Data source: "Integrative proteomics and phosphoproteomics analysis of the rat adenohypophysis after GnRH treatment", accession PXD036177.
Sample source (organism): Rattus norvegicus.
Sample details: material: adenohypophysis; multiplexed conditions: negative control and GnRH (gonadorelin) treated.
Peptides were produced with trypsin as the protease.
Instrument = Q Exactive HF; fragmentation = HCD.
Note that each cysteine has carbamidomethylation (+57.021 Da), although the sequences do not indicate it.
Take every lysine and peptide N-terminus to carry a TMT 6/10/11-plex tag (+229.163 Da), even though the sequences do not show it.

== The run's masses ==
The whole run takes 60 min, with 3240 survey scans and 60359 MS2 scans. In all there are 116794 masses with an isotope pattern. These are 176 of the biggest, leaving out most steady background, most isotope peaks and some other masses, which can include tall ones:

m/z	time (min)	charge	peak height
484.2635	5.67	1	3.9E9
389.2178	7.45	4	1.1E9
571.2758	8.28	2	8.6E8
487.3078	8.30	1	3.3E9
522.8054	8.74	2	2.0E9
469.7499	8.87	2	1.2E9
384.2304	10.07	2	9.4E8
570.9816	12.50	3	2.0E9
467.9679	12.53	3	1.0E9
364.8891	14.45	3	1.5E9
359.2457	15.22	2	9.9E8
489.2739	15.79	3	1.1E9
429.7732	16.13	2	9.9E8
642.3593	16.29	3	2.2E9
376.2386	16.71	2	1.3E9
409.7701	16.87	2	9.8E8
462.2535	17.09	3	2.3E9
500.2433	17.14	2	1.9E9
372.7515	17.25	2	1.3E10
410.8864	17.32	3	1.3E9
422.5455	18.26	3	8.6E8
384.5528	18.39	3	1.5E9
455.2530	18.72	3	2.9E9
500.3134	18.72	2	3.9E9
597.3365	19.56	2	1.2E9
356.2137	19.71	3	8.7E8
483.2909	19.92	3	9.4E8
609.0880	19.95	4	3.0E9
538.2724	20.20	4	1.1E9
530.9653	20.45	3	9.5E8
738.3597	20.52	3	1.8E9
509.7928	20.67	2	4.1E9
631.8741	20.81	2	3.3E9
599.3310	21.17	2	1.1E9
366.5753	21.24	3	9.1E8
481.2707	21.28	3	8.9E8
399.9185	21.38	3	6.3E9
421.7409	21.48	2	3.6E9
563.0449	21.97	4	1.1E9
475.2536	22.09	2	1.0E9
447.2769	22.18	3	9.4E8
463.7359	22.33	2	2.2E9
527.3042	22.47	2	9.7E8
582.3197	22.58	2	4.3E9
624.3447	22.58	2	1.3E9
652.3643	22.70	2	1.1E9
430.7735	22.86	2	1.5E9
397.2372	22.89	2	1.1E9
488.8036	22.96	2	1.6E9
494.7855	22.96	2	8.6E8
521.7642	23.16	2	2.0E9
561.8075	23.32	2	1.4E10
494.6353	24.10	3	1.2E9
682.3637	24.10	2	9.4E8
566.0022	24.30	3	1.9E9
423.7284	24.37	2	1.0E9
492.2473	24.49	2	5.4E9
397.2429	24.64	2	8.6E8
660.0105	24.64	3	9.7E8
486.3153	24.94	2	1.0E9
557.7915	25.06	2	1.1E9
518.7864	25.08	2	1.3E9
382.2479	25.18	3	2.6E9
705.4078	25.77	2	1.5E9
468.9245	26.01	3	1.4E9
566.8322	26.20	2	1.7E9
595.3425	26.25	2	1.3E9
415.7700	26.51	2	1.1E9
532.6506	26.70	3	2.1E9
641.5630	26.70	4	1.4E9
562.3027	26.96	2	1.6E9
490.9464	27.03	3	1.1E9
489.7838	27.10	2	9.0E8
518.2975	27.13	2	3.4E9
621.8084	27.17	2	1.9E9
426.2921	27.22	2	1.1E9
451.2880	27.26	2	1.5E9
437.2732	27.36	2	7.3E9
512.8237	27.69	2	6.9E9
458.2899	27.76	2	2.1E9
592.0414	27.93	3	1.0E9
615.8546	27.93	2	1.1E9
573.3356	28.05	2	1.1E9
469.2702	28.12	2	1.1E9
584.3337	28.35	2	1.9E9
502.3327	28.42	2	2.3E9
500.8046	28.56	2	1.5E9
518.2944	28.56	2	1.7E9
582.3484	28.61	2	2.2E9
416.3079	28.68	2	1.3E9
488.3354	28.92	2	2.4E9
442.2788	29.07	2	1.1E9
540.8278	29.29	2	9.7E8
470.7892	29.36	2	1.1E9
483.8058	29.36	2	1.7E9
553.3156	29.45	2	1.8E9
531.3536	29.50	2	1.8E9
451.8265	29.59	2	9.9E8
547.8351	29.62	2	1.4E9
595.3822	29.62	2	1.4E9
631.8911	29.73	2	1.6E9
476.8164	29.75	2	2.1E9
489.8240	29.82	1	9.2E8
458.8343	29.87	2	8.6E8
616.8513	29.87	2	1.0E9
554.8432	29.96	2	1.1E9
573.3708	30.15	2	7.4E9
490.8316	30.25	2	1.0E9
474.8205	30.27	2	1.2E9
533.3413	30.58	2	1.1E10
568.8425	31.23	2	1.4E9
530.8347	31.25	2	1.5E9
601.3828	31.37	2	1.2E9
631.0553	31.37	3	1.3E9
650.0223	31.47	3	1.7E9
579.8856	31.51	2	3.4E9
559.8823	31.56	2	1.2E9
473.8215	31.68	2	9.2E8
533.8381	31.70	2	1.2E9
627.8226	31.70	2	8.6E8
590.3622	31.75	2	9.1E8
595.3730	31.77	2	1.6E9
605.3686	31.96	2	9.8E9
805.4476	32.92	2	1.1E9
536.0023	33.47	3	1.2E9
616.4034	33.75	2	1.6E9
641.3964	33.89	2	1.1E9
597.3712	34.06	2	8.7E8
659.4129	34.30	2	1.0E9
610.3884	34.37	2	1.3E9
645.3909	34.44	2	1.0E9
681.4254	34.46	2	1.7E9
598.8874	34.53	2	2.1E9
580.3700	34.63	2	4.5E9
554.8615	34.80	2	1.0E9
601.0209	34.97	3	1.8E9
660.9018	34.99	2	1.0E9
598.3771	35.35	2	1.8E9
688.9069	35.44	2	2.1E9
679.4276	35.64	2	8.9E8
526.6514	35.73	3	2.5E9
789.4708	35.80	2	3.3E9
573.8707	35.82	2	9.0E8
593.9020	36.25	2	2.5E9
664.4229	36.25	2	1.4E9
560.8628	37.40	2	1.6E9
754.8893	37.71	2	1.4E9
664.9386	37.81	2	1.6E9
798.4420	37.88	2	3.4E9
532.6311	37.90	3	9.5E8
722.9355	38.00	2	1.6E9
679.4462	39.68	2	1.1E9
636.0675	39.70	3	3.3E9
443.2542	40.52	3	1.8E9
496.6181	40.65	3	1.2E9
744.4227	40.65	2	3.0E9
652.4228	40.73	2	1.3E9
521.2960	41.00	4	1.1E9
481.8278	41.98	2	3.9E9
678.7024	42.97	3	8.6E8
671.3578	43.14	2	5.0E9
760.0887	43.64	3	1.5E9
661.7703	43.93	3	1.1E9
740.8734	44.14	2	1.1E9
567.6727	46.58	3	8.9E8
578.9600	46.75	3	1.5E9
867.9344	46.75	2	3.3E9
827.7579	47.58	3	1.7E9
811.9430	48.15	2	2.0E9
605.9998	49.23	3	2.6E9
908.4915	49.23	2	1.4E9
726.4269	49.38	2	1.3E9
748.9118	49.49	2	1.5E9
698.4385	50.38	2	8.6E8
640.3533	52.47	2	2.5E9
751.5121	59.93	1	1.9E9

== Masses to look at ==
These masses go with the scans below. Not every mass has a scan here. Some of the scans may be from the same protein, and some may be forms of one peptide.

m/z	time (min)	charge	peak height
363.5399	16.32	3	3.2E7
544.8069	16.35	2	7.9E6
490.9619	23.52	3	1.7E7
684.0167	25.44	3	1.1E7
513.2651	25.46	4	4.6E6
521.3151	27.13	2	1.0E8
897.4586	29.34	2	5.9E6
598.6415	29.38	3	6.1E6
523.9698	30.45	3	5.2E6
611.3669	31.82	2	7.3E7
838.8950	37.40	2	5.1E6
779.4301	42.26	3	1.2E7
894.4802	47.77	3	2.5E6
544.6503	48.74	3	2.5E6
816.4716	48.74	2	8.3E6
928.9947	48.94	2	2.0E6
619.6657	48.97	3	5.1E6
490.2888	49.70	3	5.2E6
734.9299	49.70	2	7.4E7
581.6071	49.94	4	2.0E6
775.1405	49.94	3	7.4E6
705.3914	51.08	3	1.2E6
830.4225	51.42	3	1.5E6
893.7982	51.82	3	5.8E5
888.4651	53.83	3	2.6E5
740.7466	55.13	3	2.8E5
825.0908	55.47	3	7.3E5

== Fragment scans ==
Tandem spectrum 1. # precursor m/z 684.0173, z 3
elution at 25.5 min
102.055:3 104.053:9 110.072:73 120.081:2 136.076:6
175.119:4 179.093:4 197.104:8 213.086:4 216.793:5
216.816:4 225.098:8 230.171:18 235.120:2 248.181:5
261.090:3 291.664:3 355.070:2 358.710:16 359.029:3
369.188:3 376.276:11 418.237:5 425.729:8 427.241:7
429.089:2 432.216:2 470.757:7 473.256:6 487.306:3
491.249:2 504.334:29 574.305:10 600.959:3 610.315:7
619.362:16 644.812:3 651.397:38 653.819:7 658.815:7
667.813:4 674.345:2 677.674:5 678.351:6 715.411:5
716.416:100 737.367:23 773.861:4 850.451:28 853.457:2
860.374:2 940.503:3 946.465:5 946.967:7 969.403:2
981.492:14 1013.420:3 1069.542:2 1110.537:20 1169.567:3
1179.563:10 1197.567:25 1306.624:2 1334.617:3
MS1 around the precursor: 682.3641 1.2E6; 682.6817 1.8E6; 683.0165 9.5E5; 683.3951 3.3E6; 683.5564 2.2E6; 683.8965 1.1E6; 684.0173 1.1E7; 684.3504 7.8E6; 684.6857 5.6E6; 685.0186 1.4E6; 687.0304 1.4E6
Likeliest peptide: ESQYLMESHPDQK (confidence 0.99)
Protein: Spectrin beta chain (LOC314251, A6HCB4)
Ions assigned: y1 at 376.276, y2 at 504.334, y3 at 619.362, y4 at 716.416, y4++ at 358.710, y5++ at 427.241, y6 at 940.503, y6++ at 470.757, y7 at 1069.542, b3 at 574.305, b4 at 737.367, b5 at 850.451, b6 at 981.492, b7 at 1110.537, b8 at 1197.567, b9 at 1334.617, b9++ at 667.813, b11++ at 773.861, y2-NH3 at 487.306, y5-H2O++ at 418.237, b8-H2O at 1179.563, b9-H2O++ at 658.815, a8 at 1169.567, a9 at 1306.624, internal SH-CO at 197.104, internal PD at 213.086, internal SH at 225.098, internal HP at 235.120, internal ME at 261.090, imm. E at 102.055, imm. M at 104.053, imm. H at 110.072, imm. Y at 136.076, whole tag at 230.171

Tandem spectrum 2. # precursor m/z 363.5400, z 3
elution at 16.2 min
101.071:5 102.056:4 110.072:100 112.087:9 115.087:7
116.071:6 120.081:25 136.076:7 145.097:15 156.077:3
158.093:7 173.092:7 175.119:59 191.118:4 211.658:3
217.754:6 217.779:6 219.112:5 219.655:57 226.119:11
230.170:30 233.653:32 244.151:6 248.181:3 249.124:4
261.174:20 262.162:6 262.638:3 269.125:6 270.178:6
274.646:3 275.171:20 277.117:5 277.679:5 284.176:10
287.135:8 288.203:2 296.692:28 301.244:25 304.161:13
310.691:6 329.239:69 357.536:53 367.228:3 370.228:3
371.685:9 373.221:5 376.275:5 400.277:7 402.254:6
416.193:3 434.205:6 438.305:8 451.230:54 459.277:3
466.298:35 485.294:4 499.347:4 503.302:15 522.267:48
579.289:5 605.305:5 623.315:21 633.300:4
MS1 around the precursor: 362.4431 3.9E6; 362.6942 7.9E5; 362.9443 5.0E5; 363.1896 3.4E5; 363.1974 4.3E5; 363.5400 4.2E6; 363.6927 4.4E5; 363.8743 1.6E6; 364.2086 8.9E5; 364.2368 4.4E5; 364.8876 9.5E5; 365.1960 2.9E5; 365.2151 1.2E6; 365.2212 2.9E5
Likeliest peptide: VHTAFER (confidence 0.99)
Protein: Spectrin beta chain (LOC314251, A6HCB4)
Ions assigned: y1 at 175.119, y2 at 304.161, y3 at 451.230, y3++ at 226.119, y4 at 522.267, y5 at 623.315, b1 at 329.239, b2 at 466.298, b2++ at 233.653, b3++ at 284.176, y1-NH3 at 158.093, y2-NH3 at 287.135, y3-NH3 at 434.205, y5-H2O at 605.305, y6-H2O++ at 371.685, b3-H2O++ at 275.171, b4-H2O++ at 310.691, a1 at 301.244, a2 at 438.305, p-H2O+++ at 357.536, internal TA-CO at 145.097, internal TA at 173.092, internal AF-CO at 191.118, internal AF at 219.112, internal FE-CO at 249.124, internal FE at 277.117, imm. E at 102.056, imm. H at 110.072, imm. R-NH3 at 112.087, imm. F at 120.081, whole tag at 230.170

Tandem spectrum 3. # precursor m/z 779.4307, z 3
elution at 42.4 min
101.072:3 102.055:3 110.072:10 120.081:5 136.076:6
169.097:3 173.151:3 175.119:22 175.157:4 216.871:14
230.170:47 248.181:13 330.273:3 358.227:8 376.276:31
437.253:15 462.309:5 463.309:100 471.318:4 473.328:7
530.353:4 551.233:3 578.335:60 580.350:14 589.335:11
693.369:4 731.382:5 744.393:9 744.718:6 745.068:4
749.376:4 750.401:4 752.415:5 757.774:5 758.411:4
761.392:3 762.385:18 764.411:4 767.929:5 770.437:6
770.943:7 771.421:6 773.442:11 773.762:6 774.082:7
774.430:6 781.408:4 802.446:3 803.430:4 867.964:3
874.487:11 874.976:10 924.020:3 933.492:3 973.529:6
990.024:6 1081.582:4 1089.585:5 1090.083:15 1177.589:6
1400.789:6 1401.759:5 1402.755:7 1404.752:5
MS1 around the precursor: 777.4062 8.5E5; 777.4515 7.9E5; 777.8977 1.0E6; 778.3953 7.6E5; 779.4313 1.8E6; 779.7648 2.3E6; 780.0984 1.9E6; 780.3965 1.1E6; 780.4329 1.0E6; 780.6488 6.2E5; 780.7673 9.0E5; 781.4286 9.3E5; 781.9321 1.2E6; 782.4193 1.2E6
Likeliest peptide: QLMAEKPQFTDVVSER (confidence 0.99)
Protein: Spectrin beta chain (LOC314251, A6HCB4)
Ions assigned: y1 at 175.119, y5 at 589.335, y10 at 1177.589, y11++ at 767.929, y13++ at 867.964, y14++ at 933.492, y15++ at 990.024, b1 at 358.227, b2 at 471.318, b5 at 802.446, b6++ at 580.350, b11++ at 874.487, b12++ at 924.020, b13++ at 973.529, b15++ at 1081.582, p-NH3+++ at 773.762, imm. Q at 101.072, imm. E at 102.055, imm. F at 120.081, whole tag at 230.170

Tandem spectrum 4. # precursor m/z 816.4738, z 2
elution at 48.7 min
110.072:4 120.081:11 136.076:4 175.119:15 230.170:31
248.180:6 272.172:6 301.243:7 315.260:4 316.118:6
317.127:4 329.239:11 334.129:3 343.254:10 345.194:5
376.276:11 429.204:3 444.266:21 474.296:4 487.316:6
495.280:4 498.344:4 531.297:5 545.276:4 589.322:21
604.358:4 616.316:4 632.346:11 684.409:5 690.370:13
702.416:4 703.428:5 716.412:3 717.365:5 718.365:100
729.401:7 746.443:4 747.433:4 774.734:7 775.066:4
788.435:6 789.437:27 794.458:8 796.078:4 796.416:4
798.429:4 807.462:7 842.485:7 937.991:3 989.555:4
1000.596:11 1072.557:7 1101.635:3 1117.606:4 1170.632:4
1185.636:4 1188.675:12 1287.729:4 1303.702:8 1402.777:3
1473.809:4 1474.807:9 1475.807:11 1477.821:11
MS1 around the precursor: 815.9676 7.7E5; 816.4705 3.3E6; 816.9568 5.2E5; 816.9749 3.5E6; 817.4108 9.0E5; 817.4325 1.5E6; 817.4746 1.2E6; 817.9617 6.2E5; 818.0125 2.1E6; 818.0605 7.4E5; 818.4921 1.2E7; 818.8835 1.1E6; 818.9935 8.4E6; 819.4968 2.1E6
Likeliest peptide: VDSTPLFQVALGR (confidence 0.99)
Protein: FRAS1 related extracellular matrix 2 (Frem2, D3ZG74)
Ions assigned: y1 at 175.119, y9 at 1000.596, y10 at 1101.635, y11 at 1188.675, y12 at 1303.702, b1 at 329.239, b2 at 444.266, b3 at 531.297, b4 at 632.346, b5 at 729.401, b6 at 842.485, b7 at 989.555, b8 at 1117.606, b10 at 1287.729, a1 at 301.243, p-H2O++ at 807.462, imm. F at 120.081, whole tag at 230.170

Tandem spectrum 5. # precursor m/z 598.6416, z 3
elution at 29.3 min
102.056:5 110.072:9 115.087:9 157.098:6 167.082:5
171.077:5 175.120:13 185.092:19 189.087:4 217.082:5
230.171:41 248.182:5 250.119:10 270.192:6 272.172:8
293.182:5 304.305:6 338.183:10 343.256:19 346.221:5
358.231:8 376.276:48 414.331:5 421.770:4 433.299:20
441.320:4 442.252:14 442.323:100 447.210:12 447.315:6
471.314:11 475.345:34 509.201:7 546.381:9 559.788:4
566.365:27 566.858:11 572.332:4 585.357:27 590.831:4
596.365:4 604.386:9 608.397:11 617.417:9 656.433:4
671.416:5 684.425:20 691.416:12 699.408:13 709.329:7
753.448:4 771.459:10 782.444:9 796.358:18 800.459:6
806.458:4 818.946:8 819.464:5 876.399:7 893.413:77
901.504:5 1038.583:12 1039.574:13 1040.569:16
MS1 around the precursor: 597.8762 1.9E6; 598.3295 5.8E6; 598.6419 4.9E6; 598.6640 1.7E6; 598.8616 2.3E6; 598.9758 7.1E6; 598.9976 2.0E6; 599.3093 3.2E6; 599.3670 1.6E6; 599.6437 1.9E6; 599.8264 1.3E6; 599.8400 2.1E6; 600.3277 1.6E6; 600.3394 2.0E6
Likeliest peptide: LVPCTTPSNQEYR (confidence 0.99)
Protein: FRAS1 related extracellular matrix 2 (Frem2, D3ZG74)
Ions assigned: y1 at 175.120, y2 at 338.183, y5 at 709.329, y6 at 796.358, y7 at 893.413, y7++ at 447.210, b1 at 343.256, b2 at 442.323, b4 at 699.408, b5 at 800.459, b6 at 901.504, b5-H2O at 782.444, a2 at 414.331, a4 at 671.416, imm. E at 102.056, whole tag at 230.171

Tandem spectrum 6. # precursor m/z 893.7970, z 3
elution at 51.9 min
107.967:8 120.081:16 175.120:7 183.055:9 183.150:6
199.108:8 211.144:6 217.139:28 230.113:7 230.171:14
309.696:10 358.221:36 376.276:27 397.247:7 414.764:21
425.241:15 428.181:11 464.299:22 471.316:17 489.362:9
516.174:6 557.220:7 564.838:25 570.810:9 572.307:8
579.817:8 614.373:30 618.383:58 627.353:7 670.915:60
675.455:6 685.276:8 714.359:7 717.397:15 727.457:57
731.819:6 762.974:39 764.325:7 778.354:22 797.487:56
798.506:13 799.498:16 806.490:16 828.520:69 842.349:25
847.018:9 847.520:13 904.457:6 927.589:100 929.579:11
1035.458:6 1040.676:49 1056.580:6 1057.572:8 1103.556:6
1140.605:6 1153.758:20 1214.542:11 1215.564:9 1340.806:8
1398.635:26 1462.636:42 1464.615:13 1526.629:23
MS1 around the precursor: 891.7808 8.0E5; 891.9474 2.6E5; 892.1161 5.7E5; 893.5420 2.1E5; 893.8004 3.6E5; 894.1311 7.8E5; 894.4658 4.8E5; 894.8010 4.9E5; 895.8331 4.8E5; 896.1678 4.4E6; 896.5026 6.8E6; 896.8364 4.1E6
Likeliest peptide: QIFPIVIIPTNDEQPEM(ox)FM(ox)R (confidence 0.90)
Protein: FRAS1 related extracellular matrix 2 (Frem2, D3ZG74)
Ions assigned: y1 at 175.120, y6 at 842.349, y12 at 1526.629, b2 at 471.316, b3 at 618.383, b5 at 828.520, b6 at 927.589, b7 at 1040.676, b8 at 1153.758, y6-CH4SO at 778.354, y8-CH4SO at 1035.458, y12-CH4SO at 1462.636, internal PTND at 428.181, internal PTNDE at 557.220, internal PTNDEQ at 685.276, imm. F at 120.081, whole tag at 230.171

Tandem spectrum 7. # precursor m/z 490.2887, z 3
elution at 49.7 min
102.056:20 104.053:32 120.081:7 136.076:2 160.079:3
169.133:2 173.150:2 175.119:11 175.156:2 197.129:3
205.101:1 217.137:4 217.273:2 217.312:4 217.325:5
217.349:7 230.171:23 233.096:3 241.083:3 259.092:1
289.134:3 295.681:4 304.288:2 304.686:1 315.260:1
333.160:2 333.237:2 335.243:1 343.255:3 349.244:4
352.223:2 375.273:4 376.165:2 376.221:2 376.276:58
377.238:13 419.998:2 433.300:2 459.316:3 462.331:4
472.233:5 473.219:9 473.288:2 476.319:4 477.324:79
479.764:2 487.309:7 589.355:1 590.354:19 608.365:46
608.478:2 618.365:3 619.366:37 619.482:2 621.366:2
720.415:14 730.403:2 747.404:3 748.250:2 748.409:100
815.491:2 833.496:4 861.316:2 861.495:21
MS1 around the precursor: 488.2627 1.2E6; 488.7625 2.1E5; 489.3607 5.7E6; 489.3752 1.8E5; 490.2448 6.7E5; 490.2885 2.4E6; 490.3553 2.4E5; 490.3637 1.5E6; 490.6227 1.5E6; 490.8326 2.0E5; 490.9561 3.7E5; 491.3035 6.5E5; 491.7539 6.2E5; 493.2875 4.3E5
Likeliest peptide: FLEEIMTK (confidence 0.98)
Protein: Inosine-5'-monophosphate dehydrogenase 2 (Impdh2, E9PU28)
Ions assigned: y1 at 376.276, y2 at 477.324, y3 at 608.365, y3++ at 304.686, b1 at 377.238, b3 at 619.366, b4 at 748.409, b5 at 861.495, y2-H2O at 459.316, y3-H2O at 590.354, y3-H2O++ at 295.681, y4-H2O++ at 352.223, b4-H2O at 730.403, a1 at 349.244, a2 at 462.331, a4 at 720.415, a5 at 833.496, internal MT-CO at 205.101, internal MT at 233.096, internal EE-H2O at 241.083, internal EE at 259.092, imm. E at 102.056, imm. M at 104.053, imm. F at 120.081, whole tag at 230.171

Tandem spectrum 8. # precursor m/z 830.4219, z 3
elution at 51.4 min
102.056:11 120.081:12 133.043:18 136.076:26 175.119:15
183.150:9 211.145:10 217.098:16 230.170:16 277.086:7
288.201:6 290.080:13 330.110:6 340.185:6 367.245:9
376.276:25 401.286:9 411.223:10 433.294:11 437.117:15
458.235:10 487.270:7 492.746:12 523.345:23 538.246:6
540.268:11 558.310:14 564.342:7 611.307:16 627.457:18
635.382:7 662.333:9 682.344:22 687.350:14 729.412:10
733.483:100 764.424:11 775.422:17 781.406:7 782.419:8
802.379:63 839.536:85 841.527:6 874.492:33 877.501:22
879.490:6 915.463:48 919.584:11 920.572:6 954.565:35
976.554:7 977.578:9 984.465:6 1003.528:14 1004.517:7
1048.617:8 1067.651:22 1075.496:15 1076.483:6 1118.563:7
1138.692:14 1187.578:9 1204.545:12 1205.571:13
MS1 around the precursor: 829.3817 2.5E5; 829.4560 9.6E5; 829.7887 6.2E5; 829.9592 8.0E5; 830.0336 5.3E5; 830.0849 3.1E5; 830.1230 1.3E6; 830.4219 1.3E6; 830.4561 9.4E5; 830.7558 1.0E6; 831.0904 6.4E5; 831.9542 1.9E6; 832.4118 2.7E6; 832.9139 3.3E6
Likeliest peptide: GEAAEDLCEM(ox)ALDPDLLLLR (confidence 0.99)
Protein: Cell cycle and apoptosis regulator 2 (Ccar2, F1LM55)
Ions assigned: y1 at 175.119, y2 at 288.201, y3 at 401.286, y5 at 627.457, y7 at 839.536, y8 at 954.565, y9 at 1067.651, y10 at 1138.692, b3 at 487.270, b4 at 558.310, b5 at 687.350, b6 at 802.379, b7 at 915.463, b8 at 1075.496, b9 at 1204.545, internal CEM(ox) at 437.117, imm. E at 102.056, imm. C(cam) at 133.043, whole tag at 230.170

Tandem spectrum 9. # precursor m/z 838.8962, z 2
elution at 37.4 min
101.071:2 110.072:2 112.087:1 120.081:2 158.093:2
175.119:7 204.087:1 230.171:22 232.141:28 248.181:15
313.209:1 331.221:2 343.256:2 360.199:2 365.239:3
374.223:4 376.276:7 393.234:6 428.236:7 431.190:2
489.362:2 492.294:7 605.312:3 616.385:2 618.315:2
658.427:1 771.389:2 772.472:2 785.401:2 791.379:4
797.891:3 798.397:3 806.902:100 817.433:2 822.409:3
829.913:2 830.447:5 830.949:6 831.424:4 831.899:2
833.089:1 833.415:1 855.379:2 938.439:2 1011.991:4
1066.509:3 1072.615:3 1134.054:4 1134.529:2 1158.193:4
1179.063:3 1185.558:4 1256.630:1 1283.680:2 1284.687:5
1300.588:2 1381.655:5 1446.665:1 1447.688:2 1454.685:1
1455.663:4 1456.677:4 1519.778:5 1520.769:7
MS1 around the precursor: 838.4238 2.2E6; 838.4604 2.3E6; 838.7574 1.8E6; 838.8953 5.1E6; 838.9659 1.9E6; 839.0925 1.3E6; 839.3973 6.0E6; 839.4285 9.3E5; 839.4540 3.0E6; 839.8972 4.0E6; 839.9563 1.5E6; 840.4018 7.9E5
Likeliest peptide: M(ox)DSFEFQVTDGR (confidence 0.90)
Protein: FRAS1 related extracellular matrix 2 (Frem2, D3ZG74)
Ions assigned: y1 at 175.119, y2 at 232.141, y7 at 822.409, y10 at 1185.558, y11 at 1300.588, b5 at 855.379, y1-NH3 at 158.093, y4-NH3 at 431.190, b2-CH4SO at 428.236, b5-CH4SO at 791.379, b7-CH4SO at 1066.509, b10-CH4SO at 1381.655, p-CH4SO++ at 806.902, imm. Q at 101.071, imm. R-NH3 at 112.087, imm. F at 120.081, whole tag at 230.171

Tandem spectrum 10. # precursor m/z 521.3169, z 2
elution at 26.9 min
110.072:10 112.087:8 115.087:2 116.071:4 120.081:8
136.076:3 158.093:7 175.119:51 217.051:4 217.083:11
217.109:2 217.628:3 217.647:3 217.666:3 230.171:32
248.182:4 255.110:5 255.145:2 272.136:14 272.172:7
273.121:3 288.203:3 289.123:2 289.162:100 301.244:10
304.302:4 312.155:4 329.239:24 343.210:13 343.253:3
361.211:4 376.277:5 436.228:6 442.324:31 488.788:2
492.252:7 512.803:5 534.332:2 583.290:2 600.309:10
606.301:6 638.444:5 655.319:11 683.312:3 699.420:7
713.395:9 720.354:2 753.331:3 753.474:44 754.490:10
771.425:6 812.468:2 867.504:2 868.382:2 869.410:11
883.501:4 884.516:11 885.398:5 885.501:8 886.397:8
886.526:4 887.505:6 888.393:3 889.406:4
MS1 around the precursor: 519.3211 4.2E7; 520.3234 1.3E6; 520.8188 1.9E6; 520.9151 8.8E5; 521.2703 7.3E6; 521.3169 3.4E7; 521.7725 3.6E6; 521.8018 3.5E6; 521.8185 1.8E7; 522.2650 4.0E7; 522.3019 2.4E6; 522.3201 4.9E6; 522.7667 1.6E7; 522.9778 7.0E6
Likeliest peptide: VLPVDNR (confidence 0.95)
Protein: FRAS1 related extracellular matrix 2 (Frem2, D3ZG74)
Ions assigned: y1 at 175.119, y2 at 289.162, y5 at 600.309, y6 at 713.395, b1 at 329.239, b2 at 442.324, b4 at 638.444, b5 at 753.474, y1-NH3 at 158.093, y2-NH3 at 272.136, y5-NH3 at 583.290, a1 at 301.244, p-NH3++ at 512.803, internal PVD at 312.155, imm. R-NH3 at 112.087, whole tag at 230.171

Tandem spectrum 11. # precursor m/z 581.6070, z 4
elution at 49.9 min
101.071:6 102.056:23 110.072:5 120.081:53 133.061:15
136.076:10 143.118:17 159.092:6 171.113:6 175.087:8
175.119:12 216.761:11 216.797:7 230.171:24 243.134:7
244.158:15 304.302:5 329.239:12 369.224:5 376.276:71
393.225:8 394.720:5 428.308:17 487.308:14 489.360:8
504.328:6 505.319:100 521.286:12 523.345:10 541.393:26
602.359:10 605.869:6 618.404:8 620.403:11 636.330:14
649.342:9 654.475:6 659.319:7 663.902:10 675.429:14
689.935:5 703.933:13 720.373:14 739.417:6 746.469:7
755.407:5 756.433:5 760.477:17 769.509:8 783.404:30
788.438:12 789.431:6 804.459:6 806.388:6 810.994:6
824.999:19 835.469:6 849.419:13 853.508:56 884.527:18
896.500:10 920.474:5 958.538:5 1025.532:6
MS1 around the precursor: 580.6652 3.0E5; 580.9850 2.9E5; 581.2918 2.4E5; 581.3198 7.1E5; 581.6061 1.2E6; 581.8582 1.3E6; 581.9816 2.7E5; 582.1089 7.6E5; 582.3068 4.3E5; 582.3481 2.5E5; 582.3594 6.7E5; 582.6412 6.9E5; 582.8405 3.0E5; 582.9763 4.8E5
Likeliest peptide: VVILDDLGRPVLEGIEK (confidence 0.99)
Protein: FRAS1 related extracellular matrix 2 (Frem2, D3ZG74)
Ions assigned: y1 at 376.276, y2 at 505.319, y3 at 618.404, y4 at 675.429, y5 at 804.459, y10++ at 663.902, y13++ at 835.469, b1 at 329.239, b2 at 428.308, b3 at 541.393, b4 at 654.475, b5 at 769.509, b6 at 884.527, b9++ at 605.869, b11++ at 703.933, b12++ at 760.477, b13++ at 824.999, b14++ at 853.508, y2-H2O at 487.308, y2-H2O++ at 244.158, internal LG-CO at 143.118, internal LG at 171.113, internal LE at 243.134, imm. E at 102.056, whole tag at 230.171
Probable second peptide in the scan: WYGFLEAQQAFR (3+, m/z 582.31): y1 at 175.119, y3 at 393.225, y4 at 521.286, y5 at 649.342, b4 at 783.404, y7 at 849.419, b6 at 1025.532

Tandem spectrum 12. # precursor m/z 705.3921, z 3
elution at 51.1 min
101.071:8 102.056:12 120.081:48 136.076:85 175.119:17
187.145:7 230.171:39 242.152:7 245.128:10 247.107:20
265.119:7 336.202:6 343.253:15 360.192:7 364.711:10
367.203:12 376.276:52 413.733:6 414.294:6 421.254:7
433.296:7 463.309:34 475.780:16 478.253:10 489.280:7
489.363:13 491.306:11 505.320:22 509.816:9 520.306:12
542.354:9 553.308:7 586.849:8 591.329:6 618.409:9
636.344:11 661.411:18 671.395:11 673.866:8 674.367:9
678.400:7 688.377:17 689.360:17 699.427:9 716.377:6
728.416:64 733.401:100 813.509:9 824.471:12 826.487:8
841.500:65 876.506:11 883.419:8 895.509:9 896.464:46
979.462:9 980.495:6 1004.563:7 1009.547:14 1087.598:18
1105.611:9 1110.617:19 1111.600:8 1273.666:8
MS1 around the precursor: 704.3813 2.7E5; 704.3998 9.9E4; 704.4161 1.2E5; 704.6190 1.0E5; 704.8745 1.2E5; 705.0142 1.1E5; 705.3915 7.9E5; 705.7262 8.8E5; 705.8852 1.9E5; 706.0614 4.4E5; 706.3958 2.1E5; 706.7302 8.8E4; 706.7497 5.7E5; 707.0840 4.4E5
Likeliest peptide: LAQEGIYTLYPFINSR (confidence 0.99)
Protein: tRNA (cytosine(34)-C(5))-methyltransferase (Nsun2, D4A3S8)
Ions assigned: y1 at 175.119, y4 at 489.280, y5 at 636.344, y6 at 733.401, y6++ at 367.203, y7 at 896.464, y8 at 1009.547, y10 at 1273.666, b1 at 343.253, b2 at 414.294, b3 at 542.354, b4 at 671.395, b5 at 728.416, b6 at 841.500, b7 at 1004.563, b8 at 1105.611, y6-NH3 at 716.377, b6-NH3 at 824.471, b8-H2O at 1087.598, a6 at 813.509, internal PF at 245.128, internal YT-H2O at 247.107, internal YT at 265.119, imm. Q at 101.071, imm. E at 102.056, imm. F at 120.081, imm. Y at 136.076, whole tag at 230.171

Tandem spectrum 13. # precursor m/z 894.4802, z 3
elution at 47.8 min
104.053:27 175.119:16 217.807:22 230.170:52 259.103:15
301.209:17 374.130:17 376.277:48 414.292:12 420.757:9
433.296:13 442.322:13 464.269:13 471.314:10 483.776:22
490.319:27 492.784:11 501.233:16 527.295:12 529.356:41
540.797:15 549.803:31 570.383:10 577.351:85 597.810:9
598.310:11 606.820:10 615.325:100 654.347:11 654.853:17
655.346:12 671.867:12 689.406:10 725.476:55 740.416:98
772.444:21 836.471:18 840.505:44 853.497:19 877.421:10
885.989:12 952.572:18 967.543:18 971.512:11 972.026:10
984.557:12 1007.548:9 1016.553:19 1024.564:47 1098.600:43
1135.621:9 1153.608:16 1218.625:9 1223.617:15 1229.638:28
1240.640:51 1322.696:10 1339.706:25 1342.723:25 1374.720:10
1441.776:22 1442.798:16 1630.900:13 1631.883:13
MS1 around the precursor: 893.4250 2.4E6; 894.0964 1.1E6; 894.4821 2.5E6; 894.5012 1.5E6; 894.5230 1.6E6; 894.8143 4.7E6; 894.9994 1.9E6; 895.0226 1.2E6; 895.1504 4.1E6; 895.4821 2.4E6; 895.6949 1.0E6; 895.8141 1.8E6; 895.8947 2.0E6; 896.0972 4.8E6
Likeliest peptide: VLSPVDSGNMLVSEGNLYSNK (confidence 0.99)
Protein: Spectrin beta chain (LOC314251, A6HCB4)
Ions assigned: y1 at 376.277, y2 at 490.319, y3 at 577.351, y4 at 740.416, y5 at 853.497, y6 at 967.543, y7 at 1024.564, y8 at 1153.608, y9 at 1240.640, y10 at 1339.706, b2 at 442.322, b3 at 529.356, b5 at 725.476, b6 at 840.505, b8 at 984.557, b9 at 1098.600, b10 at 1229.638, b11 at 1342.723, y5-NH3 at 836.471, y9-NH3 at 1223.617, internal SGN at 259.103, internal DSGN at 374.130, imm. M at 104.053, whole tag at 230.170

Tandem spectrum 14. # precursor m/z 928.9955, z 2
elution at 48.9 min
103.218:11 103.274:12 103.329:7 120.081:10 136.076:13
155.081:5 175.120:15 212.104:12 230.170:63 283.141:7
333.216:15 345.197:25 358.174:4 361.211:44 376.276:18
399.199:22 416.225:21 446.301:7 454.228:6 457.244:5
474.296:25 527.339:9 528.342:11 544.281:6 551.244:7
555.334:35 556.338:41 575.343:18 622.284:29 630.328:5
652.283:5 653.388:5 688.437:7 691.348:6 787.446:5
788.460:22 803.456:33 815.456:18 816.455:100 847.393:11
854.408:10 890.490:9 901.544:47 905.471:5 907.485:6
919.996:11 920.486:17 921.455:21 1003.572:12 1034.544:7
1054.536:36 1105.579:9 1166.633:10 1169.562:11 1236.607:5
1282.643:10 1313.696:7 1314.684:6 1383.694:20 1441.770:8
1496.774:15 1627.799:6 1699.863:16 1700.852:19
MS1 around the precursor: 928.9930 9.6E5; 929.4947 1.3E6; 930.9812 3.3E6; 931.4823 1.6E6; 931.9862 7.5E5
Likeliest peptide: MITLDSIYFQPGSR (confidence 0.99)
Protein: FRAS1 related extracellular matrix 2 (Frem2, D3ZG74)
Ions assigned: y1 at 175.120, y4 at 416.225, y5 at 544.281, y6 at 691.348, y7 at 854.408, y9 at 1054.536, y10 at 1169.562, y11 at 1282.643, y12 at 1383.694, y13 at 1496.774, b1 at 361.211, b2 at 474.296, b3 at 575.343, b4 at 688.437, b5 at 803.456, b6 at 890.490, b7 at 1003.572, b8 at 1166.633, b9 at 1313.696, b10 at 1441.770, y4-NH3 at 399.199, a1 at 333.216, a2 at 446.301, p-H2O++ at 919.996, p-NH3++ at 920.486, internal PG at 155.081, internal QPG at 283.141, imm. F at 120.081, imm. Y at 136.076, whole tag at 230.170

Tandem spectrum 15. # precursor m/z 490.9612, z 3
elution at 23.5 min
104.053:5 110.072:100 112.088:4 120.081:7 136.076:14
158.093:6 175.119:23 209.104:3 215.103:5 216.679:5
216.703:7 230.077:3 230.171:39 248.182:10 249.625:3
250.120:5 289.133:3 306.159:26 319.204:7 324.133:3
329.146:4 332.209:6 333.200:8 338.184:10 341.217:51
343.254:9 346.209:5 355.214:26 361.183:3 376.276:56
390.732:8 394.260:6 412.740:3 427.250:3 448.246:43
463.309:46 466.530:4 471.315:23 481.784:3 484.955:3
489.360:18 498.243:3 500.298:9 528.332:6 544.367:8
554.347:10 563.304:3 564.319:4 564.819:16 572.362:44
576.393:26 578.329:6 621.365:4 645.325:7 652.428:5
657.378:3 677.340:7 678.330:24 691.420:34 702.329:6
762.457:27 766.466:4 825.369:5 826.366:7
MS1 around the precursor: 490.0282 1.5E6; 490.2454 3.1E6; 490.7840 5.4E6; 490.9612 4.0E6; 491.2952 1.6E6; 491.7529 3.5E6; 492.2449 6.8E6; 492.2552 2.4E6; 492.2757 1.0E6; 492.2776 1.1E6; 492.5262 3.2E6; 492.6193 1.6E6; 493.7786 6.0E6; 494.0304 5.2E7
Likeliest peptide: LQTHADLSK (confidence 0.99)
Protein: Spectrin beta chain (LOC314251, A6HCB4)
Ions assigned: y1 at 376.276, y2 at 463.309, y3 at 576.393, y4 at 691.420, y4++ at 346.209, y5 at 762.457, y8++ at 564.819, b1 at 343.254, b2 at 471.315, b3 at 572.362, b4++ at 355.214, b5++ at 390.732, b6++ at 448.246, b3-H2O at 554.347, a3 at 544.367, p-H2O+++ at 484.955, internal HA at 209.104, internal HAD at 324.133, imm. H at 110.072, whole tag at 230.171

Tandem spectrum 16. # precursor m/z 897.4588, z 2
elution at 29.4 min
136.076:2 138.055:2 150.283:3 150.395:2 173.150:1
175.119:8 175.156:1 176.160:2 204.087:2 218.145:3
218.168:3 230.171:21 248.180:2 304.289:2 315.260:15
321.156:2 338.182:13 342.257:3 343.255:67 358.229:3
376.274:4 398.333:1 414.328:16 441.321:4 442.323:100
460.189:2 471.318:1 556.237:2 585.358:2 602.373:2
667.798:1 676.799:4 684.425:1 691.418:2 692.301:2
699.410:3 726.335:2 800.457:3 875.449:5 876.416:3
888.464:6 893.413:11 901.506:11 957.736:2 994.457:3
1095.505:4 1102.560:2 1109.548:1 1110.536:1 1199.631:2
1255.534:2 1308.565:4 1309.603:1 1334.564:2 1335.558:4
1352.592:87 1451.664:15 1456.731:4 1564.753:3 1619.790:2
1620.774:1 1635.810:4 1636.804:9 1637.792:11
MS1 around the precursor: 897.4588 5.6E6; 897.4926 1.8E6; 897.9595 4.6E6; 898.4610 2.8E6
Same neutral mass as scan 5, in a different charge state and at about the same time. Shared peaks include scan 5's b1, b2, b4, b5, b6, y1, y2 and y7.
Likeliest peptide: LVPCTTPSNQEYR (confidence 0.99)
Protein: FRAS1 related extracellular matrix 2 (Frem2, D3ZG74)
Ions assigned: y1 at 175.119, y2 at 338.182, y7 at 893.413, y8 at 994.457, y9 at 1095.505, y10 at 1255.534, y11 at 1352.592, y11++ at 676.799, y12 at 1451.664, y12++ at 726.335, b1 at 343.255, b2 at 442.323, b4 at 699.410, b5 at 800.457, b6 at 901.506, b9 at 1199.631, b11 at 1456.731, b12 at 1619.790, y2-NH3 at 321.156, y5-NH3 at 692.301, y11-NH3 at 1335.558, y11-H2O++ at 667.798, a1 at 315.260, a2 at 414.328, internal PCTT at 460.189, internal PSNQE at 556.237, imm. Y at 136.076, whole tag at 230.171
Probable second peptide in the scan: QINVSTDDSEVK (2+, m/z 897.00): y1 at 376.274, b3 at 585.358, b4 at 684.425, y4 at 691.418, b8 at 1102.560, y8 at 1109.548

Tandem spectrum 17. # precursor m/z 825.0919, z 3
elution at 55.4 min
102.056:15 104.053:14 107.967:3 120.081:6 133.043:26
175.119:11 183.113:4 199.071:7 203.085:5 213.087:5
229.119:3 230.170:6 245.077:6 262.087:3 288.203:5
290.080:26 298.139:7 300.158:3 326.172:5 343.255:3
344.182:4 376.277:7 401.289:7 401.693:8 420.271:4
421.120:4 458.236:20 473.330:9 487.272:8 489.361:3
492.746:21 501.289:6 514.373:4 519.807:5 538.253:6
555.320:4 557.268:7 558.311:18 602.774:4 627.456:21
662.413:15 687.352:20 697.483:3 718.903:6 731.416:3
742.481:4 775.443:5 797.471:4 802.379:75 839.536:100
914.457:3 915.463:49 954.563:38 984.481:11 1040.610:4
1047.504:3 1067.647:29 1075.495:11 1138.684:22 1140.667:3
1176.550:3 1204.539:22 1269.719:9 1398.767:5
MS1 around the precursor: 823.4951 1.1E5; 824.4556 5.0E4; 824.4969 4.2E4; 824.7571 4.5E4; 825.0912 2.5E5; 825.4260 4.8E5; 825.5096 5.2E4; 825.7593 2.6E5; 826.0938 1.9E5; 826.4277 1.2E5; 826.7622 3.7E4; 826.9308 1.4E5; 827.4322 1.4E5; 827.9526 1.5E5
Compared with scan 8, this peptide measures about 15.99 Da lighter. Recurring here: scan 8's y1, y2, y3, y5, y7, y8, y9 and y10.
Likeliest peptide: GEAAEDLCEMALDPDLLLLR (confidence 0.99)
Protein: Cell cycle and apoptosis regulator 2 (Ccar2, F1LM55)
Ions assigned: y1 at 175.119, y2 at 288.203, y3 at 401.289, y4 at 514.373, y5 at 627.456, y6 at 742.481, y7 at 839.536, y7++ at 420.271, y8 at 954.563, y9 at 1067.647, y10 at 1138.684, y11 at 1269.719, y12 at 1398.767, b3 at 487.272, b4 at 558.311, b5 at 687.352, b6 at 802.379, b7 at 915.463, b8 at 1075.495, b9 at 1204.539, a8 at 1047.504, a9 at 1176.550, internal MA at 203.085, internal DP at 213.087, internal DL at 229.119, internal ED at 245.077, internal CE-CO at 262.087, internal CE at 290.080, internal ALD at 300.158, internal LDP at 326.172, internal CEM at 421.120, imm. E at 102.056, imm. M at 104.053, imm. C(cam) at 133.043, whole tag at 230.170

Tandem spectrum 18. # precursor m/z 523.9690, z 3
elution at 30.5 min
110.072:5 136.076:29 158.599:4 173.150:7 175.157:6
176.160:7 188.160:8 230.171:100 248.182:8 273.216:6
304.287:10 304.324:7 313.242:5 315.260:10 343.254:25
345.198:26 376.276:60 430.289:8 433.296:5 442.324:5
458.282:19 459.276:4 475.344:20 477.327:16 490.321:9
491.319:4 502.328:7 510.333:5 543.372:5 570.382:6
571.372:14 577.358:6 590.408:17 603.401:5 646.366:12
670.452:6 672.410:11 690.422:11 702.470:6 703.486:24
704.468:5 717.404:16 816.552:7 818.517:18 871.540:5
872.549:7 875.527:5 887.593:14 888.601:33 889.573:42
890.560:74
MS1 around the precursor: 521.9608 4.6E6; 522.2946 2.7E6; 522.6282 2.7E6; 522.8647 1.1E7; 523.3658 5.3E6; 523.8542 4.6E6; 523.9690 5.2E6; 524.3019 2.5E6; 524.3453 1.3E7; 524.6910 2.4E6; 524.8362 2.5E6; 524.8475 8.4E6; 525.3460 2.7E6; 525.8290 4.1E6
Likeliest peptide: LSSEAYSQVK (confidence 0.99)
Protein: tRNA (cytosine(34)-C(5))-methyltransferase (Nsun2, D4A3S8)
Ions assigned: y1 at 376.276, y2 at 475.344, y3 at 603.401, y4 at 690.422, b1 at 343.254, b2 at 430.289, b4 at 646.366, b5 at 717.404, a1 at 315.260, imm. Y at 136.076, whole tag at 230.171

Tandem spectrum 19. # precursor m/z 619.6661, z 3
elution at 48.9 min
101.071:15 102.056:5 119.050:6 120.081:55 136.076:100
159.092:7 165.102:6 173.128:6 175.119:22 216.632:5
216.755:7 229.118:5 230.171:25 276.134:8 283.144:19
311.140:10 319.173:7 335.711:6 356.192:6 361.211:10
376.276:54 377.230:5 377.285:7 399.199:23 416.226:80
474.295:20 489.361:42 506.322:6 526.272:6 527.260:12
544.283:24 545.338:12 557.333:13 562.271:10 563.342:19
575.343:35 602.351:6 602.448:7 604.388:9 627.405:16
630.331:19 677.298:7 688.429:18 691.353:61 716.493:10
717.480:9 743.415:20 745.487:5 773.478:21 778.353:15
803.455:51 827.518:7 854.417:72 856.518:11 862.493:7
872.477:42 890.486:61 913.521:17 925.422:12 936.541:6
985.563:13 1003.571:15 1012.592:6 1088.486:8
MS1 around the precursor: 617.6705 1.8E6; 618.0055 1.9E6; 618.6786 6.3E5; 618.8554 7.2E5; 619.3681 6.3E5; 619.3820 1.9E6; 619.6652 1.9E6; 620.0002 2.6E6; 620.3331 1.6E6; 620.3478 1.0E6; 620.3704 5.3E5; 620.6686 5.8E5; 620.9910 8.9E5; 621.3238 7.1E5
The same neutral mass as scan 14, at another charge and at about the same time. Recurring here: that scan's b5, b6, b7, y1, y4, y5, y6 and y7.
Likeliest peptide: MITLDSIYFQPGSR (confidence 0.99)
Protein: FRAS1 related extracellular matrix 2 (Frem2, D3ZG74)
Ions assigned: y1 at 175.119, y3 at 319.173, y4 at 416.226, y5 at 544.283, y6 at 691.353, y7 at 854.417, b1 at 361.211, b2 at 474.295, b3 at 575.343, b4 at 688.429, b5 at 803.455, b6 at 890.486, b7 at 1003.571, y4-NH3 at 399.199, y5-H2O at 526.272, y5-NH3 at 527.260, b3-H2O at 557.333, b6-H2O at 872.477, b7-H2O at 985.563, a6 at 862.493, internal LD at 229.118, internal FQ at 276.134, internal YF-CO at 283.144, internal YF at 311.140, imm. Q at 101.071, imm. F at 120.081, imm. Y at 136.076, whole tag at 230.171

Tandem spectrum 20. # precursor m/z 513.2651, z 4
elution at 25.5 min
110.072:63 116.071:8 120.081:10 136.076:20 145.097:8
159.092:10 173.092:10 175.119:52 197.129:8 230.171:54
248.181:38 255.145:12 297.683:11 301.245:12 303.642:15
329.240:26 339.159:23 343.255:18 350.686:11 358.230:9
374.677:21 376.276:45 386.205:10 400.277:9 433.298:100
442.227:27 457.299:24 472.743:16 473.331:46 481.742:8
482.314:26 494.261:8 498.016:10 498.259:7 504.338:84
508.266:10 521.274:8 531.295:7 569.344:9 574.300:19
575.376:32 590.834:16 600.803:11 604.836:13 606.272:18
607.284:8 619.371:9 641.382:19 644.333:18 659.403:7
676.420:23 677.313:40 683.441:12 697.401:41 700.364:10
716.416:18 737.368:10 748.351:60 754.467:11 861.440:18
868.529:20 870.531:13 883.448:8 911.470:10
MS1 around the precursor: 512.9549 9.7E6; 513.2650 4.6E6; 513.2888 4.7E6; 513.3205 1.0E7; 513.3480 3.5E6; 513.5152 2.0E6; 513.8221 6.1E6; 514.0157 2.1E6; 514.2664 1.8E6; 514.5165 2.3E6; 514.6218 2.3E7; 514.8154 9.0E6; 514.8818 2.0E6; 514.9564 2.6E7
The same neutral mass as scan 1, in a different charge state and at about the same time. The peaks in common include that scan's b3, b4, y1, y2, y3 and y4.
Likeliest peptide: ESQYLMESHPDQK (confidence 0.99)
Protein: Spectrin beta chain (LOC314251, A6HCB4)
Ions assigned: y1 at 376.276, y2 at 504.338, y3 at 619.371, y4 at 716.416, y8++ at 600.803, b3 at 574.300, b4 at 737.368, imm. H at 110.072, imm. Y at 136.076, whole tag at 230.171

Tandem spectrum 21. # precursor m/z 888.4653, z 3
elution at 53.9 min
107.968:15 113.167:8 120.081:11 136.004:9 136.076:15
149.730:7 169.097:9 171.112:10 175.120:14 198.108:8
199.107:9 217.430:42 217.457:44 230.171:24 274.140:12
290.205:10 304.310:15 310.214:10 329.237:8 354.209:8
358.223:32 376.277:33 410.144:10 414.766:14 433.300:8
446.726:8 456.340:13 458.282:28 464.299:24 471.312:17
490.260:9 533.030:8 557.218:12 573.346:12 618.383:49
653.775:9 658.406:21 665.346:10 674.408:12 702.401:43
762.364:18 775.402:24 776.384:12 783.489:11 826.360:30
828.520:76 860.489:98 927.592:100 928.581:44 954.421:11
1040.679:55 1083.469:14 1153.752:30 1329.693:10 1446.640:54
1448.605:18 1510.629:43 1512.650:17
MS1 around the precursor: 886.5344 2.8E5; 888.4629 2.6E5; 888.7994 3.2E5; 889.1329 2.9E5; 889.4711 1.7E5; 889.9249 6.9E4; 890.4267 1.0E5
Against scan 6, this peptide measures about 16.00 Da lighter. Shared peaks include scan 6's b2, b3, b5, b6, b7, b8 and y1. Shifted by that mass: that scan's y6 to 826.360, y12 to 1510.629.
Likeliest peptide: QIFPIVIIPTNDEQPEM(ox)FMR (confidence 0.65); or QIFPIVIIPTNDEQPEMFM(ox)R (confidence 0.35)
Protein: FRAS1 related extracellular matrix 2 (Frem2, D3ZG74)
Ions assigned for the first candidate: y1 at 175.120, y6 at 826.360, y7 at 954.421, y8 at 1083.469, y12 at 1510.629, b1 at 358.223, b2 at 471.312, b3 at 618.383, b5 at 828.520, b6 at 927.592, b7 at 1040.679, b8 at 1153.752, y6-CH4SO at 762.364, y12-CH4SO at 1446.640, internal PIV at 310.214, internal PTNDE at 557.218, imm. F at 120.081, whole tag at 230.171

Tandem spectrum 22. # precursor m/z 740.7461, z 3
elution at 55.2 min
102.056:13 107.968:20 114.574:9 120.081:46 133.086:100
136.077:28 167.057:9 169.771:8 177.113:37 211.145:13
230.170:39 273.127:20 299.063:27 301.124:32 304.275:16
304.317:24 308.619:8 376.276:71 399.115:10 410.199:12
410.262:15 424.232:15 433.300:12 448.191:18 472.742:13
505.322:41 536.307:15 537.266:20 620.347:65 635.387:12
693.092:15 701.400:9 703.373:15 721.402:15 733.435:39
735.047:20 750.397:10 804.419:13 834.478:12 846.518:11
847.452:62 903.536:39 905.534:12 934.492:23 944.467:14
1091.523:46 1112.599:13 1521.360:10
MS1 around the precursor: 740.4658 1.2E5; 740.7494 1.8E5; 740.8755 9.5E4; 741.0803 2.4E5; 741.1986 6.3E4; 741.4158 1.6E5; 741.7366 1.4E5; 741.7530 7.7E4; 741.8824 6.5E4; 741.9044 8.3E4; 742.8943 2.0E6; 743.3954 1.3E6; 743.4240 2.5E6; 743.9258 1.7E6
Likeliest peptide: YFYTGTEILGLIDEK (confidence 0.99)
Protein: Spectrin beta chain (LOC314251, A6HCB4)
Ions assigned: y1 at 376.276, y2 at 505.322, y3 at 620.347, y4 at 733.435, y5 at 846.518, y6 at 903.536, b3 at 703.373, b4 at 804.419, b7 at 1091.523, b6-H2O at 944.467, imm. E at 102.056, imm. F at 120.081, imm. Y at 136.077, whole tag at 230.170

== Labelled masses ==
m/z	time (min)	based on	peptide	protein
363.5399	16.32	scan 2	VHTAFER	Spectrin beta chain (A6HCB4)
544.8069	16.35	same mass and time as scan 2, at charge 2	VHTAFER	Spectrin beta chain (A6HCB4)
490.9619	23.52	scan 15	LQTHADLSK	Spectrin beta chain (A6HCB4)
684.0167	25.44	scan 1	ESQYLMESHPDQK	Spectrin beta chain (A6HCB4)
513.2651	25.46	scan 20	ESQYLMESHPDQK	Spectrin beta chain (A6HCB4)
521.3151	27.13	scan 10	VLPVDNR	Frem2
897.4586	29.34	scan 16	LVPCTTPSNQEYR	Frem2
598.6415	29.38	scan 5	LVPCTTPSNQEYR	Frem2
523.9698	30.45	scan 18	LSSEAYSQVK	Nsun2
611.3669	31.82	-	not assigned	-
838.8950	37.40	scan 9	M(ox)DSFEFQVTDGR	Frem2
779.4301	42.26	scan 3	QLMAEKPQFTDVVSER	Spectrin beta chain (A6HCB4)
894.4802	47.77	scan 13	VLSPVDSGNMLVSEGNLYSNK	Spectrin beta chain (A6HCB4)
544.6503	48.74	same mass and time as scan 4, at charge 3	VDSTPLFQVALGR	Frem2
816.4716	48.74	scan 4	VDSTPLFQVALGR	Frem2
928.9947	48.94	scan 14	MITLDSIYFQPGSR	Frem2
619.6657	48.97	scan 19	MITLDSIYFQPGSR	Frem2
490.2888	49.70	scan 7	FLEEIMTK	Impdh2
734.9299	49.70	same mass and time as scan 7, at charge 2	FLEEIMTK	Impdh2
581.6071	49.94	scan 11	VVILDDLGRPVLEGIEK	Frem2
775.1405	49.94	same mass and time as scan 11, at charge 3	VVILDDLGRPVLEGIEK	Frem2
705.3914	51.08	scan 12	LAQEGIYTLYPFINSR	Nsun2
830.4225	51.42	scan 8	GEAAEDLCEM(ox)ALDPDLLLLR	Ccar2
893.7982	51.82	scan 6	QIFPIVIIPTNDEQPEM(ox)FM(ox)R	Frem2
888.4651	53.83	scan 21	QIFPIVIIPTNDEQPEM(ox)FMR (site uncertain)	Frem2
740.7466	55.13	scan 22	YFYTGTEILGLIDEK	Spectrin beta chain (A6HCB4)
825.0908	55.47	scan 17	GEAAEDLCEMALDPDLLLLR	Ccar2

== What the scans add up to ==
- Scans 1, 2, 3, 13, 15, 20 and 22: 6 peptides of Spectrin beta chain (LOC314251, A6HCB4). These scans cover residues 1017-1029, 1224-1244, 1338-1353, 1385-1393, 1812-1826 and 1847-1853 of its 2347 residues.
- Scans 4, 5, 6, 9, 10, 11, 14, 16, 19 and 21: 7 peptides of FRAS1 related extracellular matrix 2 (Frem2, D3ZG74). These scans cover residues 1230-1249, 1557-1568, 1701-1707, 2134-2150, 2517-2530, 2868-2880 and 3048-3060 of its 3224 residues.
- Scans 12 and 18: 2 peptides of tRNA (cytosine(34)-C(5))-methyltransferase (Nsun2, D4A3S8). These scans cover residues 627-642 and 665-674 of its 782 residues.